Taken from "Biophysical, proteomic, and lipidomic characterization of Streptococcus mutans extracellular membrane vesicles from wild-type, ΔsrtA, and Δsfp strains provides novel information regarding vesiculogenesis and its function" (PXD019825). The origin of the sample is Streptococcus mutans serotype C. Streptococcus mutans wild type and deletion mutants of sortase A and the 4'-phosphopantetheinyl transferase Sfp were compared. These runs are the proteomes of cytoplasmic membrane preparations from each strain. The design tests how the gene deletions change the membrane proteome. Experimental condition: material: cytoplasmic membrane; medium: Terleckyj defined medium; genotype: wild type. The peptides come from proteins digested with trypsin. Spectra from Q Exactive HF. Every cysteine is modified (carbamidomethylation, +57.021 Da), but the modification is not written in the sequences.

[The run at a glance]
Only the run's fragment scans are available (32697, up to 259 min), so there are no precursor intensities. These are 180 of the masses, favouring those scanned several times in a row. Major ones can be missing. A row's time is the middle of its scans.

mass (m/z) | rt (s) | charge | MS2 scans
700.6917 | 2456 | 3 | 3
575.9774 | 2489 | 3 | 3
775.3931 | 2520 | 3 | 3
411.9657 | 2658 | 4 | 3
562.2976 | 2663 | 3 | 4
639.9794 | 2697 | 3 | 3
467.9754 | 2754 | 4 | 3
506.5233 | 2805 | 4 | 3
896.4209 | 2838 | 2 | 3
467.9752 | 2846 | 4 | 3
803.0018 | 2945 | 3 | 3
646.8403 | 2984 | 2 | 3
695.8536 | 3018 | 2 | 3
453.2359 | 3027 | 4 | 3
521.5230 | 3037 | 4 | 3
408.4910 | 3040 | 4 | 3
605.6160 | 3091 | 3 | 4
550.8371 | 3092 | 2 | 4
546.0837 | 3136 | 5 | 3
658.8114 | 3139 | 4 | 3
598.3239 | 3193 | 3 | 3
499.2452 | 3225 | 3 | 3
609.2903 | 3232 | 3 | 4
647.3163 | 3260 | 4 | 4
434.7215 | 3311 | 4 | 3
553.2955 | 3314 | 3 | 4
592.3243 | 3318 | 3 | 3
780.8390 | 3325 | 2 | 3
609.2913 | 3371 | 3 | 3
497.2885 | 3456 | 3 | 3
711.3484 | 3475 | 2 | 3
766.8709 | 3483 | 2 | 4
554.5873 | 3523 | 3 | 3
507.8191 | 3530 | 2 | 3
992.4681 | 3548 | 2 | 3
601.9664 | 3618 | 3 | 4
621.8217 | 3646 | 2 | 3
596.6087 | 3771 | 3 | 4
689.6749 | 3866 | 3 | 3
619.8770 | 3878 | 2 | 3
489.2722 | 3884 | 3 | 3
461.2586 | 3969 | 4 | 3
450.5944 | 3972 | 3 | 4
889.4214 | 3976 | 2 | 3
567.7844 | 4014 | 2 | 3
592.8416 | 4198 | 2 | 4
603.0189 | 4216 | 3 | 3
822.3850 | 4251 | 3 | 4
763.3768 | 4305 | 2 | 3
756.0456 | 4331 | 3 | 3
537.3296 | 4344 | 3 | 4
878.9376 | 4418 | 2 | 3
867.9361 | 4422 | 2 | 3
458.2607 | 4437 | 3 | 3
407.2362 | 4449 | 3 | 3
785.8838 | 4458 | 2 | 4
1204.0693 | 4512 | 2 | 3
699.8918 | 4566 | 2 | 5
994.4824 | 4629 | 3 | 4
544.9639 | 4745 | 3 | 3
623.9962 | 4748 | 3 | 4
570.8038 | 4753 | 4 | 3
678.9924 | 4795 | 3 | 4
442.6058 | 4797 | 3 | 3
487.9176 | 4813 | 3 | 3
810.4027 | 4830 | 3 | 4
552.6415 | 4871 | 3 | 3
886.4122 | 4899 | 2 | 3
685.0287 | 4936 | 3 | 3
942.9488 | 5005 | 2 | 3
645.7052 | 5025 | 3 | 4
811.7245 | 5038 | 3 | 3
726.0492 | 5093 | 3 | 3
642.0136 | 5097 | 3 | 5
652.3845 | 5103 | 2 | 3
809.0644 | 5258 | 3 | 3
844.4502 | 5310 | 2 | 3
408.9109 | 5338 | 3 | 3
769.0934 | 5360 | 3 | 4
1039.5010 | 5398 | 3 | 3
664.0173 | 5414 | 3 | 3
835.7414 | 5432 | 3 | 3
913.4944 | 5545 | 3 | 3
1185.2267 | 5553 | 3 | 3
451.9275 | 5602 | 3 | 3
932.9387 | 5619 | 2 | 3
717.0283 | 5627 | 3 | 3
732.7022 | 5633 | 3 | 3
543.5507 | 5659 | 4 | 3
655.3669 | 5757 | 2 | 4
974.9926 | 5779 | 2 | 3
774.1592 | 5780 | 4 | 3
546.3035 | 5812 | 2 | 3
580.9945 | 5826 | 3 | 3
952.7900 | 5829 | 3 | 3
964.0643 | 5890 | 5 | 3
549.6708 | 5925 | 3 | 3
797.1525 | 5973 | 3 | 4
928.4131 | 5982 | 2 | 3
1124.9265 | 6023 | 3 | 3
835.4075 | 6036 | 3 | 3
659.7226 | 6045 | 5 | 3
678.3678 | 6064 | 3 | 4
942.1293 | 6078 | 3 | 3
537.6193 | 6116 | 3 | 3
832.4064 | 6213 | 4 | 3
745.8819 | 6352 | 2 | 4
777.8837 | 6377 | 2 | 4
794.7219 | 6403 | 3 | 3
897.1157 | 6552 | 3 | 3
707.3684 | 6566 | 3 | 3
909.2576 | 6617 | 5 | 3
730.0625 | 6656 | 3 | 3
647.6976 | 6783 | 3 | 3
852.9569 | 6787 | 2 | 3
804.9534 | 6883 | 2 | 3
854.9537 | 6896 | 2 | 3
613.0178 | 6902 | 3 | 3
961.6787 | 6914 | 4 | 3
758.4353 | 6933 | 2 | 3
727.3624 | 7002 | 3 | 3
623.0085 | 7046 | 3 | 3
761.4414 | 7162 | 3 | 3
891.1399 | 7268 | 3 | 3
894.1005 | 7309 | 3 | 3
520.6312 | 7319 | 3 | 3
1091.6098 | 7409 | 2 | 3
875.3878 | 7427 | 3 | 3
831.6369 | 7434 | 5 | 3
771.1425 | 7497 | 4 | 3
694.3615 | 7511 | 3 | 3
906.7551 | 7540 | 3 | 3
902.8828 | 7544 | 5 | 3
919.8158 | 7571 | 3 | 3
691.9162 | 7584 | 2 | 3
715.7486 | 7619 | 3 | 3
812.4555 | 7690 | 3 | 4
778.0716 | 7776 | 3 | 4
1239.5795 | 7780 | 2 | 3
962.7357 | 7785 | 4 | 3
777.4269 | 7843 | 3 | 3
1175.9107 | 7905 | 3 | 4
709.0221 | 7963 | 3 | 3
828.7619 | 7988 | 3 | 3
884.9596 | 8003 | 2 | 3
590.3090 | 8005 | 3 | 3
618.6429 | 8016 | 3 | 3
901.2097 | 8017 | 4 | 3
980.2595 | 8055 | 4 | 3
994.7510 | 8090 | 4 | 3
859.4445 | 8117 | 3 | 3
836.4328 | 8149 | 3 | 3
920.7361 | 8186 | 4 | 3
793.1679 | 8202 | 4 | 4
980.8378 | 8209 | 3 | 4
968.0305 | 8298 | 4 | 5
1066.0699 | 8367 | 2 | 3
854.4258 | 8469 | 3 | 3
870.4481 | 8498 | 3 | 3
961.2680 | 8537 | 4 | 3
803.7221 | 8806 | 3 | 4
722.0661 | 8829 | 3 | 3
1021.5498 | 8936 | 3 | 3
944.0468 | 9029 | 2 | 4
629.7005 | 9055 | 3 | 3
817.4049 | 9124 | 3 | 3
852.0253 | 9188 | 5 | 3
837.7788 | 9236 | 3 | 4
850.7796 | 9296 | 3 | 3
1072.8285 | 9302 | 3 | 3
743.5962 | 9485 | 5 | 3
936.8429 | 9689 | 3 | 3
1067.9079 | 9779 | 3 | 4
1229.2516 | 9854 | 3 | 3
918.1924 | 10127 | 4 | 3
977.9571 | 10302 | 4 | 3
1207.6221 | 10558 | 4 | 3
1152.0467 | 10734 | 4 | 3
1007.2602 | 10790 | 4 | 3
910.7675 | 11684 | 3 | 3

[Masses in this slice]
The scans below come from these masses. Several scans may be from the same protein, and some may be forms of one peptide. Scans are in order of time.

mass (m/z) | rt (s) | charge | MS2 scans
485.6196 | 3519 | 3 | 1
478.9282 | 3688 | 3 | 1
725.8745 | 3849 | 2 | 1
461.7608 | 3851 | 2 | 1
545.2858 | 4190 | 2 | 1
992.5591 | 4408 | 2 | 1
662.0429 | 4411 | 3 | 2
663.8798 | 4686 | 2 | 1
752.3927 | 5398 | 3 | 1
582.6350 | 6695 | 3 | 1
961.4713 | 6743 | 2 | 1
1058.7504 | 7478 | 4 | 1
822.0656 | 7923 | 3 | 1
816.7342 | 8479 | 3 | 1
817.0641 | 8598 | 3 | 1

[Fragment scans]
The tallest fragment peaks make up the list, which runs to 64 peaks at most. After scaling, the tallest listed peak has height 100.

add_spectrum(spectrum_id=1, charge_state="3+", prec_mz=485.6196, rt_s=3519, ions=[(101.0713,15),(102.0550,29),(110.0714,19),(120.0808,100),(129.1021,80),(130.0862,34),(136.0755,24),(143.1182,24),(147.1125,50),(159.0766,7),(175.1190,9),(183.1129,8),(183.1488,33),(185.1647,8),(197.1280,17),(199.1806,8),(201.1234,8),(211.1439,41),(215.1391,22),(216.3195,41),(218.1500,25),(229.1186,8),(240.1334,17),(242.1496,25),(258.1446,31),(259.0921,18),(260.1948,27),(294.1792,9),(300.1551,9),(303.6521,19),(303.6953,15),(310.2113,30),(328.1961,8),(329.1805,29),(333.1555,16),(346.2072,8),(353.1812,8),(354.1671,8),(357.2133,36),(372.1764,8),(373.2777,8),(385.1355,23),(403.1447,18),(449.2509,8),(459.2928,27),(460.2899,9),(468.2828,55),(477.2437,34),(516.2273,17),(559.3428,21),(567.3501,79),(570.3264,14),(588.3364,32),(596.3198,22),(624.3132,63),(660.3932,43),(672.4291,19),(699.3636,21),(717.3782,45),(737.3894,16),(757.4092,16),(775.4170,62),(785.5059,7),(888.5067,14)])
Proposed peptides: {"KEPIVLDGTEIIK": "very strong"}
Peaks accounted for: 129.1021: y1-H2O, 567.3501: b5, 775.4170: y7, 468.2828: b4, 147.1125: y1, 660.3932: y6, 130.0862: y1-NH3, 258.1446: b2, 310.2113: internal-PIV, 102.0550: imm E, 260.1948: y2, 403.1447: internal-DGTE, 240.1334: b2-H2O, 757.4092: y7-H2O, 888.5067: y8, 373.2777: y3

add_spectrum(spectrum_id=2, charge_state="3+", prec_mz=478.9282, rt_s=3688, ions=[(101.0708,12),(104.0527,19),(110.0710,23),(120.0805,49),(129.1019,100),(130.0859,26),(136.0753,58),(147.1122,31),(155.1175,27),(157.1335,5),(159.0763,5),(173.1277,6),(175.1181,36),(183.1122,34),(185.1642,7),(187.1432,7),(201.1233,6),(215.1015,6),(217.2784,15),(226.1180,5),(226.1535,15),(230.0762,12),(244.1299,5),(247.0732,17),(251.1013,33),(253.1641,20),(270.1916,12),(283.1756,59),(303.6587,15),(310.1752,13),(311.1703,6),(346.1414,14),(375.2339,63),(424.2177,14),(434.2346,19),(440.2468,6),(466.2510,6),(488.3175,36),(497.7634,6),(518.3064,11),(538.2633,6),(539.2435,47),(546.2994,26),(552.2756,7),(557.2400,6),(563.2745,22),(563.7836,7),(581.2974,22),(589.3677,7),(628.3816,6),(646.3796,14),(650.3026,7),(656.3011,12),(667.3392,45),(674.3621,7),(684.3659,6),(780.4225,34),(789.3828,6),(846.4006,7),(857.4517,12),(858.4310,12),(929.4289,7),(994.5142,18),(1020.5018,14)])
Proposed peptides: {"LRFEQDGTISLR": "very strong"}
Peaks accounted for: 375.2339: y3, 120.0805: imm F, 488.3175: y4, 175.1181: y1, 546.2994: b4, 253.1641: b2-NH3, 646.3796: y6, 101.0708: imm Q, 270.1916: b2, 518.3064: a4, 674.3621: b5, 846.4006: b7, 589.3677: y5, 789.3828: b6, 628.3816: y6-H2O

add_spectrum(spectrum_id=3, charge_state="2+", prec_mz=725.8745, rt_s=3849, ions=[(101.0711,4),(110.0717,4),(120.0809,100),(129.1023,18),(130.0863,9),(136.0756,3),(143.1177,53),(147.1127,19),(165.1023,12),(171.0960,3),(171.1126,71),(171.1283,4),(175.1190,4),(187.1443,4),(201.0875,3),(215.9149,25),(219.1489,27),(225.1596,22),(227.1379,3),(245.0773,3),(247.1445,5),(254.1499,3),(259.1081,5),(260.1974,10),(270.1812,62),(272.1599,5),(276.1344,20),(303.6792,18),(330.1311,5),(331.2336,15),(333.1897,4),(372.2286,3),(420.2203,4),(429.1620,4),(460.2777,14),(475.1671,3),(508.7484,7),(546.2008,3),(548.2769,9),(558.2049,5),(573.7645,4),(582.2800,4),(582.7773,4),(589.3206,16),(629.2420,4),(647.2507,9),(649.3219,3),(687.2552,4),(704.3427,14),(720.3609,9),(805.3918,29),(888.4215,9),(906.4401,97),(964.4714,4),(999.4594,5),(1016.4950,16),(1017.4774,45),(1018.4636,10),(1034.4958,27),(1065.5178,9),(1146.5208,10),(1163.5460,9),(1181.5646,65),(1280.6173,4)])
Proposed peptides: {"GLVFQTTDEEALK": "very strong"}
Peaks accounted for: 120.0809: imm F, 906.4401: y8, 171.1126: b2, 1181.5646: y10, 270.1812: b3, 143.1177: a2, 1017.4774: y9-NH3, 805.3918: y7, 1034.4958: y9, 219.1489: internal-VF-CO, 276.1344: internal-FQ, 147.1127: y1, 129.1023: y1-H2O, 589.3206: y5, 1016.4950: y9-H2O, 331.2336: y3, 704.3427: y6, 460.2777: y4, 260.1974: y2, 1163.5460: y10-H2O, 888.4215: y8-H2O, 130.0863: y1-NH3, 508.7484: y9-H2O++, 247.1445: internal-VF, 330.1311: internal-EEA, 582.7773: y10-NH3++, 101.0711: imm Q, 582.2800: y10-H2O++, 475.1671: internal-TDEE, 245.0773: internal-DE, 201.0875: internal-EA

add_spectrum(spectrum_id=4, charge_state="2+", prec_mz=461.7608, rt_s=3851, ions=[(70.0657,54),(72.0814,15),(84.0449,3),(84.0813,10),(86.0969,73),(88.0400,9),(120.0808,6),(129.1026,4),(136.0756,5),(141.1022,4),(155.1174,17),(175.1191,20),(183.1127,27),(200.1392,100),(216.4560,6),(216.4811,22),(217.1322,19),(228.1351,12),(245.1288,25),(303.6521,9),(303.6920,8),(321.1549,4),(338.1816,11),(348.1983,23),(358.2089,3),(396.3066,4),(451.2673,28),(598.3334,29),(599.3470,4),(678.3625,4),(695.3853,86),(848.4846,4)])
Proposed peptides: {"NLPFIYR": "very strong"}
Peaks accounted for: 200.1392: a2, 695.3853: y5, 86.0969: imm L/I, 70.0657: imm P, 598.3334: y4, 451.2673: y3, 245.1288: internal-PF, 348.1983: y5++, 175.1191: y1, 217.1322: internal-PF-CO, 228.1351: b2, 338.1816: y2, 120.0808: imm F, 136.0756: imm Y, 321.1549: y2-NH3, 678.3625: y5-NH3

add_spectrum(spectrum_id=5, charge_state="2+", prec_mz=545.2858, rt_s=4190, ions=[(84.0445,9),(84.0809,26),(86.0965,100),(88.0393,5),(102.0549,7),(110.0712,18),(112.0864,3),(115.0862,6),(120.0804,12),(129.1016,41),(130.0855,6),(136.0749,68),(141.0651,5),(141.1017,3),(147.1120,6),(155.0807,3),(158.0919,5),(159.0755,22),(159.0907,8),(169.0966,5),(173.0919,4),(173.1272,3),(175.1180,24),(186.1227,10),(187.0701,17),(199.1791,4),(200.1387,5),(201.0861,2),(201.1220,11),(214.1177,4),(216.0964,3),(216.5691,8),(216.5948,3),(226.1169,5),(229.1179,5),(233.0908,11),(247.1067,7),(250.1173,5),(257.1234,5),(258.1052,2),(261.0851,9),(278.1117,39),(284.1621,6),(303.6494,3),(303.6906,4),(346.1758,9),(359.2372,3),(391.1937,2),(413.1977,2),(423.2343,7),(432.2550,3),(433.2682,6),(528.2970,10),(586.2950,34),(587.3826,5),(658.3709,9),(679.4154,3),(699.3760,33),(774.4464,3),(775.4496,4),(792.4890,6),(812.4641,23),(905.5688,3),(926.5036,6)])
Proposed peptides: {"YNIIYFTR": "strong"}
Peaks accounted for: 86.0965: imm L/I, 136.0749: imm Y, 278.1117: b2, 586.2950: y4, 699.3760: y5, 175.1180: y1, 812.4641: y6, 120.0804: imm F, 261.0851: b2-NH3, 423.2343: y3, 926.5036: y7, 158.0919: y1-NH3, 250.1173: a2, 112.0864: imm R-NH3, 391.1937: b3

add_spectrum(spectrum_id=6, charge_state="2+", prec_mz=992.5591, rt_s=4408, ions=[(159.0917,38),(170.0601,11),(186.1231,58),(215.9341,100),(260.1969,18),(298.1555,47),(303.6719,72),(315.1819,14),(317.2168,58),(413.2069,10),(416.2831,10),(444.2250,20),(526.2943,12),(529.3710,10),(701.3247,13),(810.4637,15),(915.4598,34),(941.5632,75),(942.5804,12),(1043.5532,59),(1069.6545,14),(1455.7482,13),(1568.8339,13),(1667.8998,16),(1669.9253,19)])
Proposed peptides: {"WKEGAETLKPSLDLVGKI": "very strong"}
Peaks accounted for: 941.5632: y9, 1043.5532: b9, 186.1231: internal-GK, 317.2168: y3, 298.1555: b2-NH3, 159.0917: imm W, 915.4598: b8, 444.2250: b3, 1669.9253: y16, 260.1969: y2, 1667.8998: b15, 315.1819: b2, 1069.6545: y10, 701.3247: b6, 1455.7482: b13, 1568.8339: b14, 416.2831: y4, 529.3710: y5

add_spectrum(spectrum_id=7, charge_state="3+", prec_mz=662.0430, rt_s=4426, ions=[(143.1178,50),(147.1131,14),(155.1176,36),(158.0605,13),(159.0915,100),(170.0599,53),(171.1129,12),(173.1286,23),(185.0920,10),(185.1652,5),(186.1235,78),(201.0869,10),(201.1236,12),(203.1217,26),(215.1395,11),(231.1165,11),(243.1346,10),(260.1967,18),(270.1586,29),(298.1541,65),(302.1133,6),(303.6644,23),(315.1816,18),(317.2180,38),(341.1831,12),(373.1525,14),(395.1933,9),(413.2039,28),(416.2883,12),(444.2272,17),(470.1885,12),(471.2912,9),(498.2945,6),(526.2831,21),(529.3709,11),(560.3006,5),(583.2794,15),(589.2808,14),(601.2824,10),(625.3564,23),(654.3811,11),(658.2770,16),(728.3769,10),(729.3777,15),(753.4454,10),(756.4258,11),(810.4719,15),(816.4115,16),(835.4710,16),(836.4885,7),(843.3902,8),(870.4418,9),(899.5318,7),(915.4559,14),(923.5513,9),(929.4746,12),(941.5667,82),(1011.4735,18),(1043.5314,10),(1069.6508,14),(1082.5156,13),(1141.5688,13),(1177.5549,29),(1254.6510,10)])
The same neutral mass as scan 6, in a different charge state and at about the same time. Recurring here: scan 6's b2, b3, b8, y2, y3, y4, y5 and y9.
Proposed peptides: {"WKEGAETLKPSLDLVGKI": "very strong"}
Peaks accounted for: 159.0915: imm W, 941.5667: y9, 298.1541: b2-NH3, 317.2180: y3, 413.2039: internal-PSLD, 625.3564: internal-PSLDLV, 526.2831: internal-PSLDL, 260.1967: y2, 315.1816: b2, 444.2272: b3, 835.4710: y16++, 915.4559: b8, 416.2883: y4, 529.3709: y5, 728.3769: b13++, 923.5513: y9-H2O, 471.2912: y9++

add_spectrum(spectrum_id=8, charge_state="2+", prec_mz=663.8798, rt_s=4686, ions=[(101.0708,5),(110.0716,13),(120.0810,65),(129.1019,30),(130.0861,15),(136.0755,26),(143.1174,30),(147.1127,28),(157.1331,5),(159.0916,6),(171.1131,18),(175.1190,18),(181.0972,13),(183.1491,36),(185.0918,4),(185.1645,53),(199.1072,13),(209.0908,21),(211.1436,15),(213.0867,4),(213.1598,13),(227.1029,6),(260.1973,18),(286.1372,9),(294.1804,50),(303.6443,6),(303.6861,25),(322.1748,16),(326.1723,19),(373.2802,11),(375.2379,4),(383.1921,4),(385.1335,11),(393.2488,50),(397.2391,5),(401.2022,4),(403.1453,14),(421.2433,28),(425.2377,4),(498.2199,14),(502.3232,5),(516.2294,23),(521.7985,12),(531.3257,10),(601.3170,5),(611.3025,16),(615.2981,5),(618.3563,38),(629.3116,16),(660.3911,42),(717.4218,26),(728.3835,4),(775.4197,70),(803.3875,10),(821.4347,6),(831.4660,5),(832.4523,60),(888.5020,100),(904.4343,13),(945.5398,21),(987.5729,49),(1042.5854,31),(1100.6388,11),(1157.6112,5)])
Compared with scan 1, this peptide measures about 128.09 Da lighter. Recurring here: that scan's y1, y2, y3, y6, y7 and y8.
Proposed peptides: {"EPIVLDGTEIIK": "very strong"}
Peaks accounted for: 888.5020: y8, 775.4197: y7, 987.5729: y9, 660.3911: y6, 129.1019: y1-H2O, 147.1127: y1, 421.2433: b4-H2O, 209.0908: b2-H2O, 260.1973: y2, 322.1748: b3-H2O, 130.0861: y1-NH3, 403.1453: internal-DGTE, 199.1072: a2, 373.2802: y3, 286.1372: internal-LDG, 227.1029: b2, 502.3232: y4, 401.2022: internal-GTEI

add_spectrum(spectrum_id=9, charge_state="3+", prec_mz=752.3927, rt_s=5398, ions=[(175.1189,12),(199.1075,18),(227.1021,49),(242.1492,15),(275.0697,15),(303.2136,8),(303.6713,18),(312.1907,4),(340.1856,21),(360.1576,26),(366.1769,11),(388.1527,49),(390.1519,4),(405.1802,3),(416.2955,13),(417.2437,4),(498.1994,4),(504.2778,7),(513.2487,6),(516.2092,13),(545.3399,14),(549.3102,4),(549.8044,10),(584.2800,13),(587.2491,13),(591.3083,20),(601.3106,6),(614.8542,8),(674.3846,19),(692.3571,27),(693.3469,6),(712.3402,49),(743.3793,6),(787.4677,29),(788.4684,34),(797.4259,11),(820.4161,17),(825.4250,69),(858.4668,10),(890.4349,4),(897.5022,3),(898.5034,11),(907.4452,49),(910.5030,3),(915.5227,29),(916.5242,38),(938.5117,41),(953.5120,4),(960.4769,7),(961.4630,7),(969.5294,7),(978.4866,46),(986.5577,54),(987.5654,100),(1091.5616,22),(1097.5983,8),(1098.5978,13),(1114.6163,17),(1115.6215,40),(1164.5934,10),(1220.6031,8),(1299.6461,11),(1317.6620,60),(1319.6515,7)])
Proposed peptides: {"VEHFAQIIPEIASQTSSLER": "very strong"}
Peaks accounted for: 825.4250: b7, 1317.6620: y12, 712.3402: b6, 907.4452: y8, 978.4866: y9, 938.5117: b8, 692.3571: y6, 1091.5616: y10, 340.1856: internal-IPE, 591.3083: y5, 820.4161: y7, 584.2800: b5, 175.1189: y1, 366.1769: b3, 1299.6461: y12-H2O, 797.4259: a7, 1164.5934: b10, 1220.6031: y11, 961.4630: y9-NH3, 960.4769: y9-H2O, 504.2778: y4, 513.2487: b4, 417.2437: y3

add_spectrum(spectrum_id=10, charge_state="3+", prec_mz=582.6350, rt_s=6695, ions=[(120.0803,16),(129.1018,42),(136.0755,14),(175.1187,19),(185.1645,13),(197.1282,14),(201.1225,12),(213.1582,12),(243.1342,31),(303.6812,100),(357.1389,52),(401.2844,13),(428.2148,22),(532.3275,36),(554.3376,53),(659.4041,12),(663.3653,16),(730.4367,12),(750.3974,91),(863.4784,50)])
Proposed peptides: {"IEGQPGSDVLSMMLLR": "very strong"}
Peaks accounted for: 750.3974: y6, 357.1389: internal-PGSD, 863.4784: y7, 532.3275: y4, 243.1342: b2, 428.2148: b4, 175.1187: y1, 663.3653: y5, 401.2844: y3, 185.1645: internal-VL-CO, 201.1225: internal-LS, 213.1582: internal-VL

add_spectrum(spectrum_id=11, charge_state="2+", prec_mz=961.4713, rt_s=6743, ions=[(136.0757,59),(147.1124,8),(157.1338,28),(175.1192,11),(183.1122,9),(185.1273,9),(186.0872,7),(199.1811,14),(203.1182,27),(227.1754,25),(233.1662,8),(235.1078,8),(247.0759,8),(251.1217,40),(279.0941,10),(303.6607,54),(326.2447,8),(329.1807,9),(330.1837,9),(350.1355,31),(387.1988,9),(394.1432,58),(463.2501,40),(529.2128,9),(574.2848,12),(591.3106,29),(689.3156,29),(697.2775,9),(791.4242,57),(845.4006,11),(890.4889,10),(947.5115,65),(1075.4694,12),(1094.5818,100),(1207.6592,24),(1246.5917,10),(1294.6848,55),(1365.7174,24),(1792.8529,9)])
Proposed peptides: {"FMDYASIFGVSIQGTASK": "very strong"}
Peaks accounted for: 1094.5818: y11, 947.5115: y10, 136.0757: imm Y, 394.1432: b3, 791.4242: y8, 1294.6848: y13, 463.2501: y5, 251.1217: a2, 350.1355: internal-DYA, 591.3106: y6, 1365.7174: y14, 1207.6592: y12, 574.2848: y6-NH3, 890.4889: y9, 329.1807: internal-SIQ, 147.1124: y1, 247.0759: internal-MD, 235.1078: internal-YA, 186.0872: internal-QG

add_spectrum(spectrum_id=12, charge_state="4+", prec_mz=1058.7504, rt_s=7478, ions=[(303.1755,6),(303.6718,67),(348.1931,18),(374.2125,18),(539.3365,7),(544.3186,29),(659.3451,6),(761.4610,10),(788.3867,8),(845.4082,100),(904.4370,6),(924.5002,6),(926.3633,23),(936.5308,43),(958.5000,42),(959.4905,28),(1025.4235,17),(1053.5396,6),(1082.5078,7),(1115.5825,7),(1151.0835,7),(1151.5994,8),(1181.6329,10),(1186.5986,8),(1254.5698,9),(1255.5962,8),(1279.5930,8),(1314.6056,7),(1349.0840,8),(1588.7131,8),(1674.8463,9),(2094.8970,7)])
Proposed peptides: {"AWHDDSDVVGTITYTM(ox)IGDPSHVLSQGFEVLGEDGLAQR": "strong"}
Peaks accounted for: 845.4082: y8, 958.5000: y9, 544.3186: y5, 926.3633: b8, 374.2125: y3, 1025.4235: b9, 788.3867: y7, 1186.5986: y11, 659.3451: y6, 303.1755: y2

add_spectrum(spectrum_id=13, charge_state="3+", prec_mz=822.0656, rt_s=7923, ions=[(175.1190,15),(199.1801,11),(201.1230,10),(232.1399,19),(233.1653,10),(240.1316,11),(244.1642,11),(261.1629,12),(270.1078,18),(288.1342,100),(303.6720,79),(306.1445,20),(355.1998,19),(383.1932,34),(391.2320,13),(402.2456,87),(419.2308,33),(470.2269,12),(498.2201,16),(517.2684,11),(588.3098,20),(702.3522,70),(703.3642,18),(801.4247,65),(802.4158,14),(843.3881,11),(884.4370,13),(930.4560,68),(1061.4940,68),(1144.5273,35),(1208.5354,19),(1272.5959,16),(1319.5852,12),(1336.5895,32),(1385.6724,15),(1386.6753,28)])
Proposed peptides: {"GTFIVDPDGIIQM(ox)MEVNADGIGR": "strong", "GTFIVDPDGIIQMM(ox)EVNADGIGR": "very weak"}
The site of the modification is ambiguous.
Fragments explained for the leading candidate: 288.1342: b3-H2O, 402.2456: y4, 702.3522: y7, 930.4560: y9, 1061.4940: y10, 801.4247: y8, 383.1932: internal-PDGI, 419.2308: b4, 1336.5895: y12, 1386.6753: b13-NH3, 306.1445: b3, 588.3098: y6, 1208.5354: y11, 232.1399: y2, 270.1078: internal-PDG, 1272.5959: y12-CH4SO, 1385.6724: b13-H2O, 175.1190: y1, 391.2320: a4, 1319.5852: y12-NH3, 517.2684: y5

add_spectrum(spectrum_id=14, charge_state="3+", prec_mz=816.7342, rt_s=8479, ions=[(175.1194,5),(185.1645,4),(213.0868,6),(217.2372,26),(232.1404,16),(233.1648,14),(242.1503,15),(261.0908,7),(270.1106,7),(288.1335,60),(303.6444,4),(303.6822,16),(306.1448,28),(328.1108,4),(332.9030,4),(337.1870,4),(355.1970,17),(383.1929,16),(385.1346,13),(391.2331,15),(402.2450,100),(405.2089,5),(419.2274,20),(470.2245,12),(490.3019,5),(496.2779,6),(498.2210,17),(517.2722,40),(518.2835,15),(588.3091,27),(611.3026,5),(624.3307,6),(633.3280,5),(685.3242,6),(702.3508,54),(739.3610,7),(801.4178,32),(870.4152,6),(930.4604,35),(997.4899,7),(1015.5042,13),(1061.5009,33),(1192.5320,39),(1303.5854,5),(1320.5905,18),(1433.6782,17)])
Compared with scan 13, this peptide measures about 15.99 Da lighter. The peaks in common include that scan's y2, y4, y5, y6, y7, y8, y9 and y10. Moved by the same mass: that scan's y11 to 1192.5320, y12 to 1320.5905.
Proposed peptides: {"GTFIVDPDGIIQMMEVNADGIGR": "very strong"}
Peaks accounted for: 402.2450: y4, 288.1335: b3-H2O, 702.3508: y7, 517.2722: y5, 1192.5320: y11, 930.4604: y9, 1061.5009: y10, 801.4178: y8, 306.1448: b3, 588.3091: y6, 419.2274: b4, 1320.5905: y12, 1433.6782: y13, 232.1404: y2, 383.1929: internal-PDGI, 391.2331: a4, 242.1503: internal-IQ, 385.1346: internal-DPDG, 1015.5042: b10, 261.0908: internal-ME, 997.4899: b10-H2O, 685.3242: y7-NH3, 496.2779: internal-PDGII, 624.3307: internal-PDGIIQ, 213.0868: internal-DP, 175.1194: y1, 1303.5854: y12-NH3, 633.3280: b6, 328.1108: internal-DPD

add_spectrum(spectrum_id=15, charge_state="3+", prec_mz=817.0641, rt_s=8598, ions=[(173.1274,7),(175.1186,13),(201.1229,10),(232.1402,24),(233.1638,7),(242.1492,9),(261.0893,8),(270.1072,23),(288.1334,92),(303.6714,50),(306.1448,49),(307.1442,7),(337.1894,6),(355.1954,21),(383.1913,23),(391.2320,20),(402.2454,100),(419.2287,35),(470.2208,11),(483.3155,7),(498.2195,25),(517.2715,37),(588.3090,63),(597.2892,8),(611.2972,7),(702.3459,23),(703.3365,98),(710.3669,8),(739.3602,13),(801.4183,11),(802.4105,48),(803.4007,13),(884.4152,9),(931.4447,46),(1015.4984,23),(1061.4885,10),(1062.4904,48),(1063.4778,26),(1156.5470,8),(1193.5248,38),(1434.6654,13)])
Against scan 14, the neutral mass is about 0.99 Da heavier. Shared peaks include scan 14's b3, b4, b10, y1, y2, y4, y5 and y6. Shifted by that mass: that scan's y7 to 703.3365, y8 to 802.4105, y9 to 931.4447, y10 to 1062.4904, y11 to 1193.5248.
Proposed peptides: {"GTFIVDPDGIIQMMEVN(deam)ADGIGR": "very strong"}
Peaks accounted for: 402.2454: y4, 703.3365: y7, 288.1334: b3-H2O, 588.3090: y6, 306.1448: b3, 802.4105: y8, 1062.4904: y10, 931.4447: y9, 1193.5248: y11, 517.2715: y5, 419.2287: b4, 232.1402: y2, 270.1072: internal-PDG, 383.1913: internal-PDGI, 1015.4984: b10, 391.2320: a4, 1434.6654: y13, 175.1186: y1, 884.4152: b9-H2O, 242.1492: internal-IQ, 261.0893: internal-ME

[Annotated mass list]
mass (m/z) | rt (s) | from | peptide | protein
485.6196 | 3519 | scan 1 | KEPIVLDGTEIIK | rnr
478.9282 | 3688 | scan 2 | LRFEQDGTISLR | rnr
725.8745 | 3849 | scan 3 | GLVFQTTDEEALK | tyrS
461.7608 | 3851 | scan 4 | NLPFIYR | rnr
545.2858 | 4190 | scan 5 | YNIIYFTR | Glycosyltransferase family 8 protein (A0AAX1K3Z9)
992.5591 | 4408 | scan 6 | WKEGAETLKPSLDLVGKI | ahpC
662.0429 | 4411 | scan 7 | WKEGAETLKPSLDLVGKI | ahpC
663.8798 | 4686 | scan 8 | EPIVLDGTEIIK | rnr
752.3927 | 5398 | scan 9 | VEHFAQIIPEIASQTSSLER | rnr
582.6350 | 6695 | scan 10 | IEGQPGSDVLSMMLLR | a variant or close relative of rnr
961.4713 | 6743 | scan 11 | FMDYASIFGVSIQGTASK | rnr
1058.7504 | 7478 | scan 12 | AWHDDSDVVGTITYTM(ox)IGDPSHVLSQGFEVLGEDGLAQR | ahpC
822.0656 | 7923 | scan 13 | GTFIVDPDGIIQM(ox)MEVNADGIGR (site uncertain) | ahpC
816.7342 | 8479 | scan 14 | GTFIVDPDGIIQMMEVNADGIGR | ahpC
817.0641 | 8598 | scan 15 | GTFIVDPDGIIQMMEVN(deam)ADGIGR | ahpC

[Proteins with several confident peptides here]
- Scans 1, 2, 4, 8, 9, 10 and 11: 7 peptides of Ribonuclease R (rnr, A0AAX1K3B3) or of its close relatives.
- Scans 6, 7, 12, 13, 14 and 15: 3 peptides of Alkyl hydroperoxide reductase C (ahpC, O66265). These scans cover residues 81-142 and 169-186 of its 186 residues.